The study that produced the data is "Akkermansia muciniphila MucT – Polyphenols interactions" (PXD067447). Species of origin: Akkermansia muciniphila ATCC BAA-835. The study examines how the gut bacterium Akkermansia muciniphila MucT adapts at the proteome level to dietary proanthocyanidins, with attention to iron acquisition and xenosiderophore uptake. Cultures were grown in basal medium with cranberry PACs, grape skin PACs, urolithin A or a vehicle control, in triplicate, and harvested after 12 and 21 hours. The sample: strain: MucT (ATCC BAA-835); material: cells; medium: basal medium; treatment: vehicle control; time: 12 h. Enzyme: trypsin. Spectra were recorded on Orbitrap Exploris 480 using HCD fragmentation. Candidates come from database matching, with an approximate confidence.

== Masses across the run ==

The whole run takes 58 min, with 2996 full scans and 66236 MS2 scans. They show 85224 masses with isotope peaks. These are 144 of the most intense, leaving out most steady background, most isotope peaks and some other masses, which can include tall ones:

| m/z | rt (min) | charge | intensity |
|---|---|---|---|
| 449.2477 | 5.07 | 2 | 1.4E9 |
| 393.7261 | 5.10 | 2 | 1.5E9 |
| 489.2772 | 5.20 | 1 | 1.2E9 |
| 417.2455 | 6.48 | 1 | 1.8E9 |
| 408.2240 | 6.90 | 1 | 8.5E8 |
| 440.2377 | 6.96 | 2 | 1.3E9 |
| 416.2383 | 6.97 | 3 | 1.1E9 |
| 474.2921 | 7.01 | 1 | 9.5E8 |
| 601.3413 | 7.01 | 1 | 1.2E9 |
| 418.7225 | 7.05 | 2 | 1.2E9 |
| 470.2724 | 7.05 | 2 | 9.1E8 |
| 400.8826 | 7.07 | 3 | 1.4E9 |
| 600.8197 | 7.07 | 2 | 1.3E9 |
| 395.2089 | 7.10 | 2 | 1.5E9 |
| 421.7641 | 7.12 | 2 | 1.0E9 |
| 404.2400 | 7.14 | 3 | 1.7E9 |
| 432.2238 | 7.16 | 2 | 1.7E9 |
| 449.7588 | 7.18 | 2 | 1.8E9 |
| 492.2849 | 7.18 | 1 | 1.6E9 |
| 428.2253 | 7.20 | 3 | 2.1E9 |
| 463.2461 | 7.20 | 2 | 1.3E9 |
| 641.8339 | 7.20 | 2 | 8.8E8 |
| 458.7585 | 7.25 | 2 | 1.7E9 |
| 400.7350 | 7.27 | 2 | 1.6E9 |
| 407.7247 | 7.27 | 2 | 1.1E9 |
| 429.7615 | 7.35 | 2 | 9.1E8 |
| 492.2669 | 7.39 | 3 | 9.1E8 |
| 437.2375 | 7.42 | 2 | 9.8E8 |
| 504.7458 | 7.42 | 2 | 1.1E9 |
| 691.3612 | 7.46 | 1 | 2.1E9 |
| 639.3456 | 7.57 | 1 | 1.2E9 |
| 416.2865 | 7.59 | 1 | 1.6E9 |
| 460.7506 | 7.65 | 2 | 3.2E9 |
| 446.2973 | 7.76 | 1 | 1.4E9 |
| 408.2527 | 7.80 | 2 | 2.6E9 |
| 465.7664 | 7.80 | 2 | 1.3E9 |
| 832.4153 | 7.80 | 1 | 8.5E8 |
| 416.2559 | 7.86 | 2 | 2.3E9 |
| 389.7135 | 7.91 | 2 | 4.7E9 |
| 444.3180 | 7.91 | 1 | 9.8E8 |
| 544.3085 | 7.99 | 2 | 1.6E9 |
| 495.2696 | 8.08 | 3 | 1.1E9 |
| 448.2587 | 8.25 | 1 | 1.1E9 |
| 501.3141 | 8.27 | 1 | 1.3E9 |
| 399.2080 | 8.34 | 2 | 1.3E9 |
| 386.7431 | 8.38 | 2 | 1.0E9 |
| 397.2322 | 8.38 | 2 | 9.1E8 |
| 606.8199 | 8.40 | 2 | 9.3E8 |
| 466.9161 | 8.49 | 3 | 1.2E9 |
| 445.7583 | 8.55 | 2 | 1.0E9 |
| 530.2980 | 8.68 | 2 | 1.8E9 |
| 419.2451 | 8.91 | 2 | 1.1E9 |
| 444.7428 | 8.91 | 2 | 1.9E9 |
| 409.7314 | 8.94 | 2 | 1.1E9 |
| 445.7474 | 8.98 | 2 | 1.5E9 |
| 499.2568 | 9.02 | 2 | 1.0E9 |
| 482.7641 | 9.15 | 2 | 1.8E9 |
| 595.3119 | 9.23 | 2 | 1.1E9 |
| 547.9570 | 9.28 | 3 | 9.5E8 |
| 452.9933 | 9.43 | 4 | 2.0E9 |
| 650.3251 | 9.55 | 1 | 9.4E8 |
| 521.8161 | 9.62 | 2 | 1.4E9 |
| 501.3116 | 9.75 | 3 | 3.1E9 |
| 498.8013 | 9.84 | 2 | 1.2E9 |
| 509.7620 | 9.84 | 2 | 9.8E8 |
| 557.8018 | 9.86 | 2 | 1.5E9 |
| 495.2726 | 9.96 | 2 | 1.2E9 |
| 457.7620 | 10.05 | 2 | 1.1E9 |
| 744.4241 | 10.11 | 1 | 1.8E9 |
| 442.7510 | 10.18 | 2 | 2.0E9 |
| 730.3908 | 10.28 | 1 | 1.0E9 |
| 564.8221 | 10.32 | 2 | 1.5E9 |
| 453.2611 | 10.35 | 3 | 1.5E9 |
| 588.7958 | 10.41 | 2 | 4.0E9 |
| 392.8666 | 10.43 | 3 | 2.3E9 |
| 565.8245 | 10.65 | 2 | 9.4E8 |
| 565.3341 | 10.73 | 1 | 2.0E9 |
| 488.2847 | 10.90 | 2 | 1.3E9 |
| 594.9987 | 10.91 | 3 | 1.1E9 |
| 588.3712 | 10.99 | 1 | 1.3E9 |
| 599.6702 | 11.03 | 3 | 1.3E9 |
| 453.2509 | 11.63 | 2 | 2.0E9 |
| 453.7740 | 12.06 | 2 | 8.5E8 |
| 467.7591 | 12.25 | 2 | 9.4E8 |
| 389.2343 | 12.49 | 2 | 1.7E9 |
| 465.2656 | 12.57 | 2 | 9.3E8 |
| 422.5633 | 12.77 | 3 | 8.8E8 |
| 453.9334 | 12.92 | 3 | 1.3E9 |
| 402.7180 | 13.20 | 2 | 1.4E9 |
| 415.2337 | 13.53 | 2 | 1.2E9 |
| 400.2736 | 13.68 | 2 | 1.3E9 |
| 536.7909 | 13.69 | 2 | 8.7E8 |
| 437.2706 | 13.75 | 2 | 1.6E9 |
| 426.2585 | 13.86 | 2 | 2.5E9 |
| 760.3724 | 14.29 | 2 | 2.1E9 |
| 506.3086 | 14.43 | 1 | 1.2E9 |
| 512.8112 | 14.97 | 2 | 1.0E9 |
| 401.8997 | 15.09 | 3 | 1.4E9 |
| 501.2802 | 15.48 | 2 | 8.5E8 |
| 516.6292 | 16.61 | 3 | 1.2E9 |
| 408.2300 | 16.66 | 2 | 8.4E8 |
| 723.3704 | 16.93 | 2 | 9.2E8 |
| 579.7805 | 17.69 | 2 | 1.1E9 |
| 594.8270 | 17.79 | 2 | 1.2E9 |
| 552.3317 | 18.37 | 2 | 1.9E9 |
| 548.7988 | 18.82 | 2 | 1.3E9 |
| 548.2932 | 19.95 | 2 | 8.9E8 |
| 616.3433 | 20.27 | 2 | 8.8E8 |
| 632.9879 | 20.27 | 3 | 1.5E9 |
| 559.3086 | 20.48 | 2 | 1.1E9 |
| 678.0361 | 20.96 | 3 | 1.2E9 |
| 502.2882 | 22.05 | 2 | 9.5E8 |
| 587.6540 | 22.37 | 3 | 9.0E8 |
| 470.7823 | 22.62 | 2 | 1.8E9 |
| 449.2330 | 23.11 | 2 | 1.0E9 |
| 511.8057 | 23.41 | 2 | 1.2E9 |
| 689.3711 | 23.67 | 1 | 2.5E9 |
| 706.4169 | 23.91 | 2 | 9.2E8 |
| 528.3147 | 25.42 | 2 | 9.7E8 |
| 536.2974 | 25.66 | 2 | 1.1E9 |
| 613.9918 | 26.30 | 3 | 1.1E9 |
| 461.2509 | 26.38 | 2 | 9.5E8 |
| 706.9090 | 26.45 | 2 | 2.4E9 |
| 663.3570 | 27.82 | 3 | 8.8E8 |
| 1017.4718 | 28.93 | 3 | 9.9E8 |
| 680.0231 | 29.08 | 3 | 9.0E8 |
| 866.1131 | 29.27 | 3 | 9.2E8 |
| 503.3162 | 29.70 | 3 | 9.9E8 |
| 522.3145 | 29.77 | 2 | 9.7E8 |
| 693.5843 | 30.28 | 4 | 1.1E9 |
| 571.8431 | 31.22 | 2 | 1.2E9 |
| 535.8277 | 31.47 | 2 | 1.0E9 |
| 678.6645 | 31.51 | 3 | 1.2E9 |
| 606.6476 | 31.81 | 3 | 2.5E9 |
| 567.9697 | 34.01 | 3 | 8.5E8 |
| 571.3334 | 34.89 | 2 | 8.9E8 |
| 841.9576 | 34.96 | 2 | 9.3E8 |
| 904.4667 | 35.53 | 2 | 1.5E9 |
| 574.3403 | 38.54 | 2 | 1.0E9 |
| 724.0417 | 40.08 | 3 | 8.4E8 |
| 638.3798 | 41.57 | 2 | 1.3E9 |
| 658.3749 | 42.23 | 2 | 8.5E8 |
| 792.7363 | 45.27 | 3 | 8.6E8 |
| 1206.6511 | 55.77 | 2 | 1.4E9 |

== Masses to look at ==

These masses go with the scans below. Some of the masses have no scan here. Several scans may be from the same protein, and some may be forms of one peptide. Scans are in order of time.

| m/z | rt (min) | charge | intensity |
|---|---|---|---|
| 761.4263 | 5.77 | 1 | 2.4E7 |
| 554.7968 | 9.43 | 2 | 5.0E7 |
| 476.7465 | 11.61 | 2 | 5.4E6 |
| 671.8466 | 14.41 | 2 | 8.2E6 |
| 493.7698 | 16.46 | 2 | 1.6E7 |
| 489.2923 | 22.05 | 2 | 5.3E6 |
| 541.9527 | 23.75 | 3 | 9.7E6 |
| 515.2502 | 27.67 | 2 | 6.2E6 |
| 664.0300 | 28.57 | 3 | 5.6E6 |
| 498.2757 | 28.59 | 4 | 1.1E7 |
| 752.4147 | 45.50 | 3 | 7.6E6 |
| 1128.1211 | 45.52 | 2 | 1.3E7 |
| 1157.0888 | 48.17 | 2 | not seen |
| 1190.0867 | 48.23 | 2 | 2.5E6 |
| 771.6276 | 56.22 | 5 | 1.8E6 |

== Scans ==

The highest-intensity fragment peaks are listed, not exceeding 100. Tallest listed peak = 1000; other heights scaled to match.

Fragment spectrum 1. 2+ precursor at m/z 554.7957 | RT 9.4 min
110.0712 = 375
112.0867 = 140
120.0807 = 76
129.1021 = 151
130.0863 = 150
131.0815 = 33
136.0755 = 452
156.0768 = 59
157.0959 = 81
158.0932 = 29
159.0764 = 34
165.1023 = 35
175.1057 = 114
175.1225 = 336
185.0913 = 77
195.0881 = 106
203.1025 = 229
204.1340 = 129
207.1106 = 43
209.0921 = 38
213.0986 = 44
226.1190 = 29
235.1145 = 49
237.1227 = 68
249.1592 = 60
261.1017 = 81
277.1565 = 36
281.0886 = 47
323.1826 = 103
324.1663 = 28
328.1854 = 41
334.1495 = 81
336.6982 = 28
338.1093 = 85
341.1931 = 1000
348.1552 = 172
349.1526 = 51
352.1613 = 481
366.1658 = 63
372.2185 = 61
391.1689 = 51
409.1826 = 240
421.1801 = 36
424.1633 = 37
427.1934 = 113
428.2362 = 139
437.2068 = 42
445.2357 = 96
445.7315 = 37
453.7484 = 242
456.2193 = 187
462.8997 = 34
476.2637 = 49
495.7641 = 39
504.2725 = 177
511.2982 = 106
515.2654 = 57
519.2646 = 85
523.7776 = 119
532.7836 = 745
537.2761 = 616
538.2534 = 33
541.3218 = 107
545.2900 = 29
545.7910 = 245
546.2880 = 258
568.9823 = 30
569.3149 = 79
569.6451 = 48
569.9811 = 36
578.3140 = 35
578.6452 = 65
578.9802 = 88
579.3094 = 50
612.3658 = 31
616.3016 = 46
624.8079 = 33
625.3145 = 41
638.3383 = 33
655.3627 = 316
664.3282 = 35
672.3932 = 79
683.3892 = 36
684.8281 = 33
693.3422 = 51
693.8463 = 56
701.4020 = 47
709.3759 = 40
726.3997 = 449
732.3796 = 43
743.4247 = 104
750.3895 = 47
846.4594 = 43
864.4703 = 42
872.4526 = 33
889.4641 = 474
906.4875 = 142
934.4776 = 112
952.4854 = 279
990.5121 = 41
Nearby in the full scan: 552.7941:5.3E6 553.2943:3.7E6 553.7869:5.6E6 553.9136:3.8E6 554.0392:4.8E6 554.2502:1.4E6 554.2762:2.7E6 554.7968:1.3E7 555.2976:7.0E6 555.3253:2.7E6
Peak labels:
ion	m/z
y5	672.3932
y5 2+	336.6982
y6 +A	743.4247
y6 2+	372.2185
y7 +Y	906.4875
y7 2+	453.7484
y8 2+ +T	504.2725
b2 +TT	203.1025
b3 +Y	366.1658
b4 +A	437.2068
b6 +NI	664.3282
b8 +NR	934.4776
y1-NH3	158.0932
y3-NH3	428.2362
y4-NH3	541.3218
y5-NH3	655.3627
y5-NH3 2+	328.1854
y6-NH3	726.3997
y7-NH3	889.4641
y7-NH3 2+	445.2357
y8-NH3	990.5121
y8-NH3 2+	495.7641
b2-H2O	185.0913
b3-H2O	348.1552
a2	175.1057
parent-H2O 2+	545.7910
parent-NH3 2+	546.2880
int(YAN)	349.1526
immonium R-NH3	112.0867
immonium Y	136.0755
Likeliest peptide: TTYANINRR [confident]
From: Lipolytic protein G-D-S-L family (Amuc_0022, B2UL80)

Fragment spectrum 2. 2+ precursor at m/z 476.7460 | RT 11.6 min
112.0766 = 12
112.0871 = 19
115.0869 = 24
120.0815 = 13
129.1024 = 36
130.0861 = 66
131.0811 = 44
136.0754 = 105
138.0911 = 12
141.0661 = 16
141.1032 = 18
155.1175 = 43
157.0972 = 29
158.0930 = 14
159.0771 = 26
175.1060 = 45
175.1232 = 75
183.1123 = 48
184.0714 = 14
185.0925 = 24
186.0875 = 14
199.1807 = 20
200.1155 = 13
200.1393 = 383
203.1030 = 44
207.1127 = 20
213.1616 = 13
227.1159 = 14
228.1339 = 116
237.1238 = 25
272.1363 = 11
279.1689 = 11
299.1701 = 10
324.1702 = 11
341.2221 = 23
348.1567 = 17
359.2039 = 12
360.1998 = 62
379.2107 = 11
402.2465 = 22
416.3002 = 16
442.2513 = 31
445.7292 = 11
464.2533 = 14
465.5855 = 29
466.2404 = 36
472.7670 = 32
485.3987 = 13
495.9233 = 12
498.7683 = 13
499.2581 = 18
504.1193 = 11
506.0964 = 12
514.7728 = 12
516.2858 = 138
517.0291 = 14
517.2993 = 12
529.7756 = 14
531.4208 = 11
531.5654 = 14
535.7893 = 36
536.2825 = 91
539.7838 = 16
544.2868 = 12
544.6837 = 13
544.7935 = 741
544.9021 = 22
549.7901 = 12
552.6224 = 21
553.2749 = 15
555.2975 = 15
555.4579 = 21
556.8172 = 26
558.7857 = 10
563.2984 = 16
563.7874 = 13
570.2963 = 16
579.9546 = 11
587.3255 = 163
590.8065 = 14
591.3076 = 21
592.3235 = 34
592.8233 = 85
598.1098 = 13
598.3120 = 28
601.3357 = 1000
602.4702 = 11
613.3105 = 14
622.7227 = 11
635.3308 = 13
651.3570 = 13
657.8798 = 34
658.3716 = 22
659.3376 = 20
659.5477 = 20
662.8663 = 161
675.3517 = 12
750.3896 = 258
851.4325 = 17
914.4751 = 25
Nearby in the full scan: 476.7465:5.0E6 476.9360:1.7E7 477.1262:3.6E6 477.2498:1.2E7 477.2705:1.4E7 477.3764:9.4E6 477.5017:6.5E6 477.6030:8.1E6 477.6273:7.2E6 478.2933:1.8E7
Compared with scan 1, the neutral mass is about 156.10 Da lighter. The peaks in common include that scan's b2. Shifted by that mass: scan 1's y5 to 516.2858 (y4 here), y6 to 587.3255 (y5 here), y7 to 750.3896 (y6 here).
Peak labels:
ion	m/z
y3 +INR	402.2465
y4 +N	516.2858
y5 +A	587.3255
y6 +Y	750.3896
y7 +T	851.4325
b2 +TT	203.1030
y1-NH3	158.0930
y2-NH3	272.1363
y4-NH3	499.2581
y5-NH3	570.2963
b2-H2O	185.0925
b3-H2O	348.1567
a2	175.1060
immonium R-NH3	112.0871
immonium Y	136.0754
Likeliest peptide: TTYANINR [confident]
From: Lipolytic protein G-D-S-L family (Amuc_0022, B2UL80)

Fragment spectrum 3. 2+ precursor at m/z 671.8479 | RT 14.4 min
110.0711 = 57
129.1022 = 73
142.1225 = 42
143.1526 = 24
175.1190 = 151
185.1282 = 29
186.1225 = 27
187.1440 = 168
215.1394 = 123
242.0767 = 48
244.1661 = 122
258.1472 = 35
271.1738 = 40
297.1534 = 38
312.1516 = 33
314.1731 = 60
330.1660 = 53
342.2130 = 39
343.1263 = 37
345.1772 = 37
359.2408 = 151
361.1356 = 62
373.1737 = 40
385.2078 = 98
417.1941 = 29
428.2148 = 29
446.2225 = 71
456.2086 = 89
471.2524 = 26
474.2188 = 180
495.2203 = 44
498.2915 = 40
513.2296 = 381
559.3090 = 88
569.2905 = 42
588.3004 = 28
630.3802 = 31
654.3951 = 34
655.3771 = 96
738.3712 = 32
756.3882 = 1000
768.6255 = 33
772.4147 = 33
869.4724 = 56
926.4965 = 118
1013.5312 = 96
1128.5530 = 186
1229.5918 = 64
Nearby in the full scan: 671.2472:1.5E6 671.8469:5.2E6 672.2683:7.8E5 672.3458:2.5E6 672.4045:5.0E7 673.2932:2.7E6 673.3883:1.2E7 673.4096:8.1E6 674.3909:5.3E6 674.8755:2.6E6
Peak labels:
ion	m/z
y2 +PK	244.1661
y5 +QTD	588.3004
y7 +PA	756.3882
y8 +I	869.4724
y9 +G	926.4965
y10 +S	1013.5312
y11 +D	1128.5530
y12 +T	1229.5918
b2 +IT	215.1394
b3 +D	330.1660
b4 +S	417.1941
b5 +G	474.2188
y1-H2O	129.1022
y7-H2O	738.3712
b3-H2O	312.1516
b5-H2O	456.2086
b6-H2O	569.2905
a2	187.1440
a5	446.2225
int(SGI)	258.1472
int(PAQ)	297.1534
int(TDSG)	361.1356
int(DSGI)	373.1737
int(PAQTD)	513.2296
Likeliest peptide: ITDSGIPAQTDPK [confident]
From: Lipolytic protein G-D-S-L family (Amuc_0022, B2UL80)

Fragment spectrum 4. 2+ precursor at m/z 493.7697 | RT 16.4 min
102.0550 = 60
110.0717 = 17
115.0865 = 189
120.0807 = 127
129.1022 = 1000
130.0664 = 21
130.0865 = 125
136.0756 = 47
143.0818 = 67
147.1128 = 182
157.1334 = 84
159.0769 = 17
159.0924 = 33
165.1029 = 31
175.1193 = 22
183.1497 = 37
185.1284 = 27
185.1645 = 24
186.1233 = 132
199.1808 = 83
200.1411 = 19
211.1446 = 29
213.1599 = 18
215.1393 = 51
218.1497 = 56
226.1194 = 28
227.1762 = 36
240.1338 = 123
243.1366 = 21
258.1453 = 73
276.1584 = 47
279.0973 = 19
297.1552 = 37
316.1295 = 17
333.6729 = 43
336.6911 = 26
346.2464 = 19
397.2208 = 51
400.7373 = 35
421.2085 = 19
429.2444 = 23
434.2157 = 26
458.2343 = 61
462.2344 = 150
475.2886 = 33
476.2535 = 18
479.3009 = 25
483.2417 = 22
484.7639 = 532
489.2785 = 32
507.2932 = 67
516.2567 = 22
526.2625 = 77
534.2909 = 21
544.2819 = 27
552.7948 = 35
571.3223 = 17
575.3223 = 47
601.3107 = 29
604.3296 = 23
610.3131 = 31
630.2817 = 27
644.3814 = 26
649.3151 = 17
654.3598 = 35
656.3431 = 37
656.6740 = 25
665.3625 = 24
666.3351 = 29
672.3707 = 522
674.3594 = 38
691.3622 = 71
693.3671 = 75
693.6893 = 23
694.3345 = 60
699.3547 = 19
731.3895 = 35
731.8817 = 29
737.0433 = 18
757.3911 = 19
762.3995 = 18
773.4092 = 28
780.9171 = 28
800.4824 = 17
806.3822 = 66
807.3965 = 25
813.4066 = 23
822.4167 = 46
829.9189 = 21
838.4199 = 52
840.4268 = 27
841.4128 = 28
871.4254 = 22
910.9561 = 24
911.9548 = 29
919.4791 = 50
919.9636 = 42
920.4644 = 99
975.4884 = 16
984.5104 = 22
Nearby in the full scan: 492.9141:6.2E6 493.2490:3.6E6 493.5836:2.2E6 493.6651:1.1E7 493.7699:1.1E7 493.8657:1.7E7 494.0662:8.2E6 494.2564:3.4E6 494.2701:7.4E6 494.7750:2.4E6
Peak labels:
ion	m/z
y1 +K	147.1128
y2 +E	276.1584
y3 +W	462.2344
y4 +I	575.3223
y5 +P	672.3707
y5 2+	336.6911
y6 +K	800.4824
y6 2+	400.7373
y7 2+ +G	429.2444
b7	840.4268
y1-H2O	129.1022
y1-NH3	130.0865
y2-H2O	258.1453
y5-H2O	654.3598
b3-H2O	297.1552
b5-H2O	507.2932
b6-H2O	693.3671
b7-H2O	822.4167
a1	102.0550
a2	159.0769
parent-H2O 2+	484.7639
int(PIW)	397.2208
immonium W	159.0924
Likeliest peptide: EGKPIWEK [confident]
From: Lipolytic protein G-D-S-L family (Amuc_0022, B2UL80)

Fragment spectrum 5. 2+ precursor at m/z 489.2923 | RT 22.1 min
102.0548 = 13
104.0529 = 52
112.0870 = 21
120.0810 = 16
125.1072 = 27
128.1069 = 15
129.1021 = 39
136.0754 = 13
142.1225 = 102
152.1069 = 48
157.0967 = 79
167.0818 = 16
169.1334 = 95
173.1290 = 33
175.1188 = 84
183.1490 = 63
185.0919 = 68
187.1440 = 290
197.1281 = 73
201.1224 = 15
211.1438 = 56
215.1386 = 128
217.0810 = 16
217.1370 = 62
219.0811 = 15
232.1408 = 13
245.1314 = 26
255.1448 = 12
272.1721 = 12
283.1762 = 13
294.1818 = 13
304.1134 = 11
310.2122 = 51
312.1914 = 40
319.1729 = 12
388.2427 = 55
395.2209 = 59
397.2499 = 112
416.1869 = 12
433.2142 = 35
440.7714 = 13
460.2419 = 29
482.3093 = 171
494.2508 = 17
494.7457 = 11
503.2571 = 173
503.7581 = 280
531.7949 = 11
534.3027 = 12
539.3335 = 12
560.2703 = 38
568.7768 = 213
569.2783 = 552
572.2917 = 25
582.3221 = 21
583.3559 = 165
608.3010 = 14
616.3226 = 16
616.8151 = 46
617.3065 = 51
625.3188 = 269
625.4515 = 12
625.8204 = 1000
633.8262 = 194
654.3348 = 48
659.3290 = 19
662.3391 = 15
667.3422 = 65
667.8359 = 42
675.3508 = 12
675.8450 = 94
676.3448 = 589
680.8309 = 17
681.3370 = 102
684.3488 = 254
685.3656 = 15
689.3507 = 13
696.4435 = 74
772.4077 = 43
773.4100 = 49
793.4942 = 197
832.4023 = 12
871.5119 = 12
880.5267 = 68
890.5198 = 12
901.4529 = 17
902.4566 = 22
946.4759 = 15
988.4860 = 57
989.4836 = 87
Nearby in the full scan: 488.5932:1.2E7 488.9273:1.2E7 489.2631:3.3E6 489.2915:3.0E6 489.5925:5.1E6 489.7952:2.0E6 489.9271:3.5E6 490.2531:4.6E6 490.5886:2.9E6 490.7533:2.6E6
Peak labels:
ion	m/z
y1 +R	175.1188
y2 +P	272.1721
y4 +PL	482.3093
y5 +T	583.3559
y6 +L	696.4435
y7 +P	793.4942
y7 2+	397.2499
y8 +S	880.5267
y8 2+	440.7714
b2 +PS	185.0919
y2-NH3	255.1448
y5-H2O 2+	283.1762
y7-H2O 2+	388.2427
b2-H2O	167.0818
a2	157.0967
immonium R-NH3	112.0870
Likeliest peptide: PSPLTPLPR [confident]
From: Lipolytic protein G-D-S-L family (Amuc_0022, B2UL80)

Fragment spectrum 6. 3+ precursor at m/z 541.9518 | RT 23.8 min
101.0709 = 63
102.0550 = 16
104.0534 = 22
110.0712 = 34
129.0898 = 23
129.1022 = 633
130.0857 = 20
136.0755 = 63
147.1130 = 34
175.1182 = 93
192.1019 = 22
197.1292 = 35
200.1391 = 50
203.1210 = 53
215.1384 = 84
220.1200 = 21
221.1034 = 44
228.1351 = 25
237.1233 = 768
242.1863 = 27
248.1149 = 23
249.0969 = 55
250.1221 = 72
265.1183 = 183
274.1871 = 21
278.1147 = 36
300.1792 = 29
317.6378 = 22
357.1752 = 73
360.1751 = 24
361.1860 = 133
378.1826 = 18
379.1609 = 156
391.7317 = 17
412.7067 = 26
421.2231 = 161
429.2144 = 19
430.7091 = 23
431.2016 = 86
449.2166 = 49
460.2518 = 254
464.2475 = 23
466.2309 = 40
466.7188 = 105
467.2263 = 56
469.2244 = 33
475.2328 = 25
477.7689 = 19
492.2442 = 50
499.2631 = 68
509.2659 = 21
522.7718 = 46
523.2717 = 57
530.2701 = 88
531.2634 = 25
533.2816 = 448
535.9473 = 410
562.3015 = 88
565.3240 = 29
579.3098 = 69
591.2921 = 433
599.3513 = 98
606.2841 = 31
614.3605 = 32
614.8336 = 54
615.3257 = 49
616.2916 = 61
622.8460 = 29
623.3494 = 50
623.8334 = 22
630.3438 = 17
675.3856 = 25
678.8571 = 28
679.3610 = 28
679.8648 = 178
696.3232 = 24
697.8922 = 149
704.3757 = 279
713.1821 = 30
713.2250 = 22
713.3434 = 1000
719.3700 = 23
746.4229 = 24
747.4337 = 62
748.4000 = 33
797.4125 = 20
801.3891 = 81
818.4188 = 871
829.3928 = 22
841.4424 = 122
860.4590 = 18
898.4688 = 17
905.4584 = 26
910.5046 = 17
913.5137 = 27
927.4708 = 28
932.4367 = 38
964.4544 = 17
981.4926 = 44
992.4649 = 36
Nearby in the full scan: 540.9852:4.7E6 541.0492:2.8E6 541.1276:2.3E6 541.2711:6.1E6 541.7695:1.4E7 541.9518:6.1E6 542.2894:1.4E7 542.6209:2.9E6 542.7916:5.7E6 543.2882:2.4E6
Peak labels:
ion	m/z
y1 +K	147.1130
y2 +C	250.1221
y3 +Q	378.1826
y4 +A	449.2166
y5 +L	562.3015
y6 +I	675.3856
y7 +A	746.4229
y8 +N	860.4590
y10 2+ +RI	565.3240
y11 2+ +D	622.8460
y12 2+ +N	679.8648
y13 2+ +H	748.4000
y13 3+	499.2631
b8 2+	475.2328
b11 2+ +ILA	623.8334
y1-H2O	129.1022
y1-NH3	130.0857
b2-H2O	248.1149
b2-NH3	249.0969
b5-NH3 2+	317.6378
b7-H2O 2+	430.7091
b7-NH3 2+	431.2016
b8-NH3	932.4367
b8-H2O 2+	466.2309
b8-NH3 2+	466.7188
b9-H2O 2+	522.7718
b10-H2O 2+	579.3098
b11-H2O 2+	614.8336
b11-NH3 2+	615.3257
b12-H2O 2+	678.8571
a1	101.0709
parent-H2O 3+	535.9473
immonium H	110.0712
b9-H2O 2+ isotope	523.2717
b12-H2O 2+ isotope	679.3610
Likeliest peptide: QHNDRINAILAQCK [confident]
From: Lipolytic protein G-D-S-L family (Amuc_0022, B2UL80)
Further peaks fit a co-eluting peptide: TYNLMVGER, charge 2, m/z 541.77; its peaks: y1 175.1182, b2 265.1183, y3 361.1860, b3 379.1609, y4 460.2518, b4 492.2442, y5 591.2921, y6 704.3757, y7 818.4188

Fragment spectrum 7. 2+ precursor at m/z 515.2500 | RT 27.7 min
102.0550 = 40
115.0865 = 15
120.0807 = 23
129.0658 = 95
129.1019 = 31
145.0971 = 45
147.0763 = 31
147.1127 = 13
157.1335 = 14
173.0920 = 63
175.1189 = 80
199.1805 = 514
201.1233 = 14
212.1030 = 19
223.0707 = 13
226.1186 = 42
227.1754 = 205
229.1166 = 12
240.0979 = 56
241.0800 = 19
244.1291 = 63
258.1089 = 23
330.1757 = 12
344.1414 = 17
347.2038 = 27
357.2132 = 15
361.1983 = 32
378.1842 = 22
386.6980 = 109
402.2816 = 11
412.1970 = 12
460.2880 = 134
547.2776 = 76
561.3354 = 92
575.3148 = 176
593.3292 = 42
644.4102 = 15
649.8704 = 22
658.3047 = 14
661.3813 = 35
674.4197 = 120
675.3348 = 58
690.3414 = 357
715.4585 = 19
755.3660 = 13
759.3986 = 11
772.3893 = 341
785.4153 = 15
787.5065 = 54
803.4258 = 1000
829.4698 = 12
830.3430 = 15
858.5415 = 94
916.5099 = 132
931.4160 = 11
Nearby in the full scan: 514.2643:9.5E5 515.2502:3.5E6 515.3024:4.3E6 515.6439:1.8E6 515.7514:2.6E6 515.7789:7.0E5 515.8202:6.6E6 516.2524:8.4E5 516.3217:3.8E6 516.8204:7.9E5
Peak labels:
ion	m/z
y1 +R	175.1189
y2 +W	361.1983
y3 +W	547.2776
y4 +Q	675.3348
y5 +P	772.3893
y5 2+	386.6980
b2 +EQ	258.1089
y4-NH3	658.3047
y5-NH3	755.3660
y5-NH3 2+	378.1842
b2-H2O	240.0979
b2-NH3	241.0800
a1	102.0550
Likeliest peptide: EQPQWWR [confident]
From: Lipolytic protein G-D-S-L family (Amuc_0022, B2UL80)
Further peaks fit a co-eluting peptide: TAALLTTALR, charge 2, m/z 515.82; its peaks: b2 173.0920, b3 244.1291, b4 357.2132, y4 460.2880, y5 561.3354, y6 674.4197, y7 787.5065, y8 858.5415

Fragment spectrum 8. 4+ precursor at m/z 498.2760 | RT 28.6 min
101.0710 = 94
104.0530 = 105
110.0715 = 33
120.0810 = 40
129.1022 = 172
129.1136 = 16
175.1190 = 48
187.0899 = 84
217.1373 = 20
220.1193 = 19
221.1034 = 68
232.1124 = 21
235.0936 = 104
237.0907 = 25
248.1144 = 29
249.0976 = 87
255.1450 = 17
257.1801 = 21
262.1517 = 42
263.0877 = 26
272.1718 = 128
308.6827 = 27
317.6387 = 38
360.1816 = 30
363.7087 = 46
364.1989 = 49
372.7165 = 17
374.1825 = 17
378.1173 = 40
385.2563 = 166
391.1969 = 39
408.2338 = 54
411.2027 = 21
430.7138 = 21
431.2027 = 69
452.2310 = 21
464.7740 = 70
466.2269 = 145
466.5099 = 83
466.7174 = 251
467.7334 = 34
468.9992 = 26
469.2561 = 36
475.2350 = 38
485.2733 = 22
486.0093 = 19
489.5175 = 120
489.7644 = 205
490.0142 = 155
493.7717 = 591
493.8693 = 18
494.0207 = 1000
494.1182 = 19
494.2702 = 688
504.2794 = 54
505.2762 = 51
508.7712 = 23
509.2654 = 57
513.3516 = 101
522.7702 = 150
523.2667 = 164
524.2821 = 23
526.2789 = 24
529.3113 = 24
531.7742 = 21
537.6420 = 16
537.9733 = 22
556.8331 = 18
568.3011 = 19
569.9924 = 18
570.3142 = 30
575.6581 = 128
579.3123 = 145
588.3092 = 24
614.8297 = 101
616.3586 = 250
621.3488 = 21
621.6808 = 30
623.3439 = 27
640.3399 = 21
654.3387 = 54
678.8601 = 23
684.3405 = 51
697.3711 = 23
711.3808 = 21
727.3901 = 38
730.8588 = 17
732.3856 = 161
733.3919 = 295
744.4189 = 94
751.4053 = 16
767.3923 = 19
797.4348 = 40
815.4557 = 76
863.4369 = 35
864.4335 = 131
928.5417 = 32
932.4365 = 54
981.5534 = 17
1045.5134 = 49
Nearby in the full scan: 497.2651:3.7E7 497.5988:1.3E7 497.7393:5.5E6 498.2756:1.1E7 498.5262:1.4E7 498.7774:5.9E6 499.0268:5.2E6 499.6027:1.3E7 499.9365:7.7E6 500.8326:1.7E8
Compared with scan 6, the neutral mass is about 366.24 Da heavier. The peaks in common include scan 6's b8 2+. Shifted by that mass: scan 6's y1 to 513.3516 (y4 here), y2 to 616.3586 (y5 here), y3 to 744.4189 (y6 here), y4 to 815.4557 (y7 here), y5 to 928.5417 (y8 here).
Peak labels:
ion	m/z
y1 +R	175.1190
y2 +P	272.1718
y3 +L	385.2563
y4 +K	513.3516
y4 2+	257.1801
y5 +C	616.3586
y5 2+	308.6827
y6 +Q	744.4189
y6 2+	372.7165
y7 +A	815.4557
y7 2+	408.2338
y8 +L	928.5417
y8 2+	464.7740
y10 2+ +AI	556.8331
y14 3+	537.6420
y15 3+ +N	575.6581
y16 3+ +H	621.3488
b8 2+	475.2350
b9 2+ +I	531.7742
b10 2+ +L	588.3092
y2-NH3	255.1450
y6-NH3	727.3901
y6-NH3 2+	364.1989
b2-H2O	248.1144
b2-NH3	249.0976
b5-NH3 2+	317.6387
b6-NH3 2+	374.1825
b7-H2O 2+	430.7138
b7-NH3 2+	431.2027
b8-NH3	932.4365
b8-H2O 2+	466.2269
b8-NH3 2+	466.7174
b9-NH3	1045.5134
b9-H2O 2+	522.7702
b9-NH3 2+	523.2667
b10-H2O 2+	579.3123
b11-H2O 2+	614.8297
b12-H2O 2+	678.8601
b13-NH3 2+	730.8588
a1	101.0710
parent-H2O 4+	493.7717
parent-NH3 4+	494.0207
int(CK)	232.1124
immonium H	110.0715
immonium R	129.1136
parent-NH3 4+ isotope	494.2702
y14 3+ isotope	537.9733
y16 3+ isotope	621.6808
Likeliest peptide: QHNDRINAILAQCKLPR [confident]
From: Lipolytic protein G-D-S-L family (Amuc_0022, B2UL80)
Further peaks fit a co-eluting peptide: MMDLLESR, charge 2, m/z 497.74; its peaks: y2 262.1517, b2 263.0877, b3 378.1173, y3 391.1969, y4 504.2794, y6 732.3856

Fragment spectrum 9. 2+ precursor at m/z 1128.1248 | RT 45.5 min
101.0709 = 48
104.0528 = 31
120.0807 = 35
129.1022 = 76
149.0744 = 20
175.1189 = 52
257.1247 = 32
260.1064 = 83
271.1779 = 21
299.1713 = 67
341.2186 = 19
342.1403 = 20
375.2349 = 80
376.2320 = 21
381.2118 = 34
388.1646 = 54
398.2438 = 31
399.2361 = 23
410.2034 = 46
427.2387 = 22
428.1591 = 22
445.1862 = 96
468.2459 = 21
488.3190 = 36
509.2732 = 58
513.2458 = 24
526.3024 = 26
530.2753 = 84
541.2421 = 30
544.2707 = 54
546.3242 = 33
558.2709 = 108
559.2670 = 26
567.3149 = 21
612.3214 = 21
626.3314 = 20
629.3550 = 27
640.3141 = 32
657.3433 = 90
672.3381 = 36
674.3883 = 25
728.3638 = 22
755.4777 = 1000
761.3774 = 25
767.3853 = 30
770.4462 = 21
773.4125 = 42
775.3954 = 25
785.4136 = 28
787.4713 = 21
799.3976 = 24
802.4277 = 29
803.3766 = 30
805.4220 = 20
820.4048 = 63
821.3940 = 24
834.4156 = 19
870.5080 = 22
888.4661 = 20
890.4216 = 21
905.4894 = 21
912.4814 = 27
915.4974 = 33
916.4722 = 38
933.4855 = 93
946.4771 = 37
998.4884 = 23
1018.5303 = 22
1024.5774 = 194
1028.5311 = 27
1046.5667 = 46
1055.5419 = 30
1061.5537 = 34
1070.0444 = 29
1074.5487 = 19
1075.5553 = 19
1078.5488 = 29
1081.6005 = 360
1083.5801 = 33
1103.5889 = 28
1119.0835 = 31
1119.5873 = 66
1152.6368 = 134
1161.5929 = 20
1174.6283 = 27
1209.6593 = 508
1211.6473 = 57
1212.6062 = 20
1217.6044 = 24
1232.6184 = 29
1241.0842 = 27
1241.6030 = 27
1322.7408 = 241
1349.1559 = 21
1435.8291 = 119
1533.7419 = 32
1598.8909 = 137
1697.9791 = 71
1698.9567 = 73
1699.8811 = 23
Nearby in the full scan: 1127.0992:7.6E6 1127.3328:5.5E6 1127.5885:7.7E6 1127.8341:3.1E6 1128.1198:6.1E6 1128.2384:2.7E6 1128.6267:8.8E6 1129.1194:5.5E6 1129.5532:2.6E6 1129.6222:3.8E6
Peak labels:
ion	m/z
y1 +R	175.1189
y3 +TV	375.2349
y4 +I	488.3190
y7 +PGL	755.4777
y8 +D	870.5080
y10 +PG	1024.5774
y11 +G	1081.6005
y12 +A	1152.6368
y13 +G	1209.6593
y14 +L	1322.7408
y15 +L	1435.8291
y16 +Y	1598.8909
b2 +MQ	260.1064
b3 +Q	388.1646
b4 +G	445.1862
b5 +I	558.2709
b6 +V	657.3433
b7 +Y	820.4048
b8 +L	933.4855
b9 +L	1046.5667
b10 +G	1103.5889
b11 +A	1174.6283
b4-NH3	428.1591
b5-NH3	541.2421
b6-NH3	640.3141
b7-NH3	803.3766
a5	530.2753
a8	905.4894
int(QQ)	257.1247
int(QGI)	299.1713
immonium Q	101.0709
immonium M	104.0528
Likeliest peptide: MQQGIVYLLGAGPGDPGLITVR [fairly confident]
From: uroporphyrinogen-III C-methyltransferase (Amuc_0896, B2UQJ4)

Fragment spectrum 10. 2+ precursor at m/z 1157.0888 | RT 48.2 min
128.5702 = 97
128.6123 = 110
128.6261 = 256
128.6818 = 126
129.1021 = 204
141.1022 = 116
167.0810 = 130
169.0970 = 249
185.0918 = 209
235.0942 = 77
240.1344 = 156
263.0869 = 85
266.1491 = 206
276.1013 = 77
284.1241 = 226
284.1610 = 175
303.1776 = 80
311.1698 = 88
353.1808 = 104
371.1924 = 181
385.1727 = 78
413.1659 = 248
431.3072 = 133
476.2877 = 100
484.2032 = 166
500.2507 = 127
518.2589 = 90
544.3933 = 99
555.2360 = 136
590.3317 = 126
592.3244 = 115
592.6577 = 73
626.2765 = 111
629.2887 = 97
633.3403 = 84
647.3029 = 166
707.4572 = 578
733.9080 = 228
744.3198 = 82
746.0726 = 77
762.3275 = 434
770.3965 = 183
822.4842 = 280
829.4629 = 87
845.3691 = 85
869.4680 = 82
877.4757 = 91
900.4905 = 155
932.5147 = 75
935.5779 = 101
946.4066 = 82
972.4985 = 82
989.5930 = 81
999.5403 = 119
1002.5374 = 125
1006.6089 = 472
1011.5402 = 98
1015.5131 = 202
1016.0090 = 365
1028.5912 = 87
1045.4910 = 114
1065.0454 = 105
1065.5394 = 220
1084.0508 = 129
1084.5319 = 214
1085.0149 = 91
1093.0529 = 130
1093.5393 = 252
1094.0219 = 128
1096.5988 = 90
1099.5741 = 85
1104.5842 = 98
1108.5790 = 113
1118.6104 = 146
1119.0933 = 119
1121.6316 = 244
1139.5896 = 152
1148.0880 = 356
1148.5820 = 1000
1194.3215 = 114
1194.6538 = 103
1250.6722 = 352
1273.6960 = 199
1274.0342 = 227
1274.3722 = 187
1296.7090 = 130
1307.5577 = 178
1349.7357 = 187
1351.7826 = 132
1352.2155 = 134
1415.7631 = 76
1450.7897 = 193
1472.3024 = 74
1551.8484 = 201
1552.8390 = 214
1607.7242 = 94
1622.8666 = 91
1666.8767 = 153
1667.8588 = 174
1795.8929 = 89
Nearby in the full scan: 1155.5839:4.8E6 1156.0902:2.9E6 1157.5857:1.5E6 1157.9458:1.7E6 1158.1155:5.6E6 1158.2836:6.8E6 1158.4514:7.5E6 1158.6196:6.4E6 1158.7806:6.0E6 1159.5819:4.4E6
Peak labels: no ion series assigned
Likeliest peptide: none found

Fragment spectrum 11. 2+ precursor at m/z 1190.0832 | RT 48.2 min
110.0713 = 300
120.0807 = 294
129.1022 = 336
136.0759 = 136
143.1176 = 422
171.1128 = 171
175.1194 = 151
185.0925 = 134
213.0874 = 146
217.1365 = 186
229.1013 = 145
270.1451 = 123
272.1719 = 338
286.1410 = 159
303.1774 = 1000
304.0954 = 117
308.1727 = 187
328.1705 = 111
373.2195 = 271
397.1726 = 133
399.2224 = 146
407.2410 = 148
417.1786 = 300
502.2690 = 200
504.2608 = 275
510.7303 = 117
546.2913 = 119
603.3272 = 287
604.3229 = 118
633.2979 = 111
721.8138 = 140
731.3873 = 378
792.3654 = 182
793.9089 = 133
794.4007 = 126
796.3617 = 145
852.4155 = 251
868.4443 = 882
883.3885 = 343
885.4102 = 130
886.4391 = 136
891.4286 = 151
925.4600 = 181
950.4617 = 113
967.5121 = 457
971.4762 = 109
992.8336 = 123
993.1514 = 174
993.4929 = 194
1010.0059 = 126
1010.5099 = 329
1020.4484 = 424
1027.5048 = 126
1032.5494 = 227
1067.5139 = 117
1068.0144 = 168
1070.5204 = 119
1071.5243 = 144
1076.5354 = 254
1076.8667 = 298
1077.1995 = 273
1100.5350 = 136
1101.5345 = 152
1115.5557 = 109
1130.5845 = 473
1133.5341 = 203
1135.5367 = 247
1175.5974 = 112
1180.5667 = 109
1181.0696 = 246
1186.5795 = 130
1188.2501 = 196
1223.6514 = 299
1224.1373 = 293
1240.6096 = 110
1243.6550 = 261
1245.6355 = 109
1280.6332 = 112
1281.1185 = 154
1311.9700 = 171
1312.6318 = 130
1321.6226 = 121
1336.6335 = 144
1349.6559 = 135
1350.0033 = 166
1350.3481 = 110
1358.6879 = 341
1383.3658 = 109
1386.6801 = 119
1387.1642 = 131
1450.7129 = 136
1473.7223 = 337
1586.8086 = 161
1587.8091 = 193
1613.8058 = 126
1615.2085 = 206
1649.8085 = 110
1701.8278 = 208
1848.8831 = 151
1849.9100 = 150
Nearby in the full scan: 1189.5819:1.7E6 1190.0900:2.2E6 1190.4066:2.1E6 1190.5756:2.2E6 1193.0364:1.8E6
Peak labels: no ion series assigned
Likeliest peptide: none found
A peptide near this m/z would explain some peaks: IMDGLFDLDDLYVHQVMTPR, charge 2, m/z 1189.58; its peaks: y1 175.1194, y2 272.1719, y3 373.2195, b4 417.1786, y4 504.2608, y5 603.3272, y6 731.3873, b7 792.3654, y7 868.4443, y8 967.5121, y9 1130.5845, y10 1243.6550, y11 1358.6879, y12 1473.7223, y13 1586.8086, y14 1701.8278, y15 1848.8831

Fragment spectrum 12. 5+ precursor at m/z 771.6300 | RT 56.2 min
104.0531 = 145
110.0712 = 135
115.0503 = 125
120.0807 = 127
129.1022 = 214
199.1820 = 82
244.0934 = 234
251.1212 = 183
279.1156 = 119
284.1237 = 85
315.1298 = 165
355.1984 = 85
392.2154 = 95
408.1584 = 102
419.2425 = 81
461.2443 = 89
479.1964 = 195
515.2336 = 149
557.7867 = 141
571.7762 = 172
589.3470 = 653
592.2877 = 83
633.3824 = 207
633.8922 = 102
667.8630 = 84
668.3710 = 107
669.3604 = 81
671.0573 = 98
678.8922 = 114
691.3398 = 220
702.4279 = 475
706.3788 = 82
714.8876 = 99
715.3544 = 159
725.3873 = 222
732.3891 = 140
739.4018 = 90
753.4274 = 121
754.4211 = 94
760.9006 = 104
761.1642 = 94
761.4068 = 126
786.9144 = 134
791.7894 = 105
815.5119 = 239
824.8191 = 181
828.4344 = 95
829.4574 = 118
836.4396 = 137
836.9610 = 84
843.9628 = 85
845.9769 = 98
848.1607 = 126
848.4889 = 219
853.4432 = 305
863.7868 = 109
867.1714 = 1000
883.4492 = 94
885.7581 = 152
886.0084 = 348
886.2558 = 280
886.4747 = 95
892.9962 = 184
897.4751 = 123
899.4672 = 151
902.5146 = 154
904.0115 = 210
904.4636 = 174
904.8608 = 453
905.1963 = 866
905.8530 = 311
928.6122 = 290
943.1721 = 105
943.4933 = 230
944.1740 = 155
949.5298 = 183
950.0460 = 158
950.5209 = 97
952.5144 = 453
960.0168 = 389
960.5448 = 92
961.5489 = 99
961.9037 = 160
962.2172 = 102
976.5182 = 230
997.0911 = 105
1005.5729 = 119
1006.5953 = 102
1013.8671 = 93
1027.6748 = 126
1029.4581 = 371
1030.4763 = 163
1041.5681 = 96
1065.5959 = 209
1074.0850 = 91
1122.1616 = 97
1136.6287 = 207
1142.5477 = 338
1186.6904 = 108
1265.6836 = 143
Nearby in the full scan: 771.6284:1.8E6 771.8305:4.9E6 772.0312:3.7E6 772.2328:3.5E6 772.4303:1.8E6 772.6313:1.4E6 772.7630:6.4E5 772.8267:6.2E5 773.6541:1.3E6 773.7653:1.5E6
Peak labels:
ion	m/z
y3 +FPR	419.2425
y5 +GI	589.3470
y6 +L	702.4279
y7 +L	815.5119
y8 +L	928.6122
y9 +V	1027.6748
y11 2+ +TH	633.3824
y17 2+	997.0911
y19 2+ +HL	1122.1616
y20 2+ +E	1186.6904
y22 3+ +AV	848.1607
y23 3+ +G	867.1714
y24 3+ +L	904.8608
y26 3+ +GI	961.5489
b2 +GG	115.0503
b3 +E	244.0934
b4 +A	315.1298
b11	1029.4581
b11 2+	515.2336
b12 +I	1142.5477
b12 2+	571.7762
b25 3+	863.7868
b26 3+ +T	897.4751
b27 3+ +H	943.1721
b29 3+ +VL	1013.8671
int(PEK)	355.1984
immonium M	104.0531
immonium H	110.0712
immonium F	120.0807
y22 3+ isotope	848.4889
y24 3+ isotope	905.1963
Likeliest peptide: GGEAPEKTAMGILGAVEHLLVRFPDTHVLLLGIFPR [confident]
From: Lipolytic protein G-D-S-L family (Amuc_0022, B2UL80)

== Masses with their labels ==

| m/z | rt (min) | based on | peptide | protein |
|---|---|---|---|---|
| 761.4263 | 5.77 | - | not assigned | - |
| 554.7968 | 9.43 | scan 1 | TTYANINRR | Lipolytic protein G-D-S-L family (B2UL80) |
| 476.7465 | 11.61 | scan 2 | TTYANINR | Lipolytic protein G-D-S-L family (B2UL80) |
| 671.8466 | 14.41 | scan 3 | ITDSGIPAQTDPK | Lipolytic protein G-D-S-L family (B2UL80) |
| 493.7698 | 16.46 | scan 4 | EGKPIWEK | Lipolytic protein G-D-S-L family (B2UL80) |
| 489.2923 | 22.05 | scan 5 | PSPLTPLPR | Lipolytic protein G-D-S-L family (B2UL80) |
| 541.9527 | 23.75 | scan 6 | QHNDRINAILAQCK | Lipolytic protein G-D-S-L family (B2UL80) |
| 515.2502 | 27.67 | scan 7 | EQPQWWR | Lipolytic protein G-D-S-L family (B2UL80) |
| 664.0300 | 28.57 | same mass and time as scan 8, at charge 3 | QHNDRINAILAQCKLPR | Lipolytic protein G-D-S-L family (B2UL80) |
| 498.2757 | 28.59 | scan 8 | QHNDRINAILAQCKLPR | Lipolytic protein G-D-S-L family (B2UL80) |
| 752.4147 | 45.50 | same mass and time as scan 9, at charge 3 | MQQGIVYLLGAGPGDPGLITVR | uroporphyrinogen-III C-methyltransferase (B2UQJ4) |
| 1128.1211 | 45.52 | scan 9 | MQQGIVYLLGAGPGDPGLITVR | uroporphyrinogen-III C-methyltransferase (B2UQJ4) |
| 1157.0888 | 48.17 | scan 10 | not assigned | - |
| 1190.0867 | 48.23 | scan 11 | not assigned | - |
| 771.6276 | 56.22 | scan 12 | GGEAPEKTAMGILGAVEHLLVRFPDTHVLLLGIFPR | Lipolytic protein G-D-S-L family (B2UL80) |

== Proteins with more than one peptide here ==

- Scans 1, 2, 3, 4, 5, 6, 7, 8 and 12: 9 peptides of Lipolytic protein G-D-S-L family (Amuc_0022, B2UL80). These scans cover residues 21-36, 67-74, 98-110, 126-161 and 171-196 of its 236 residues.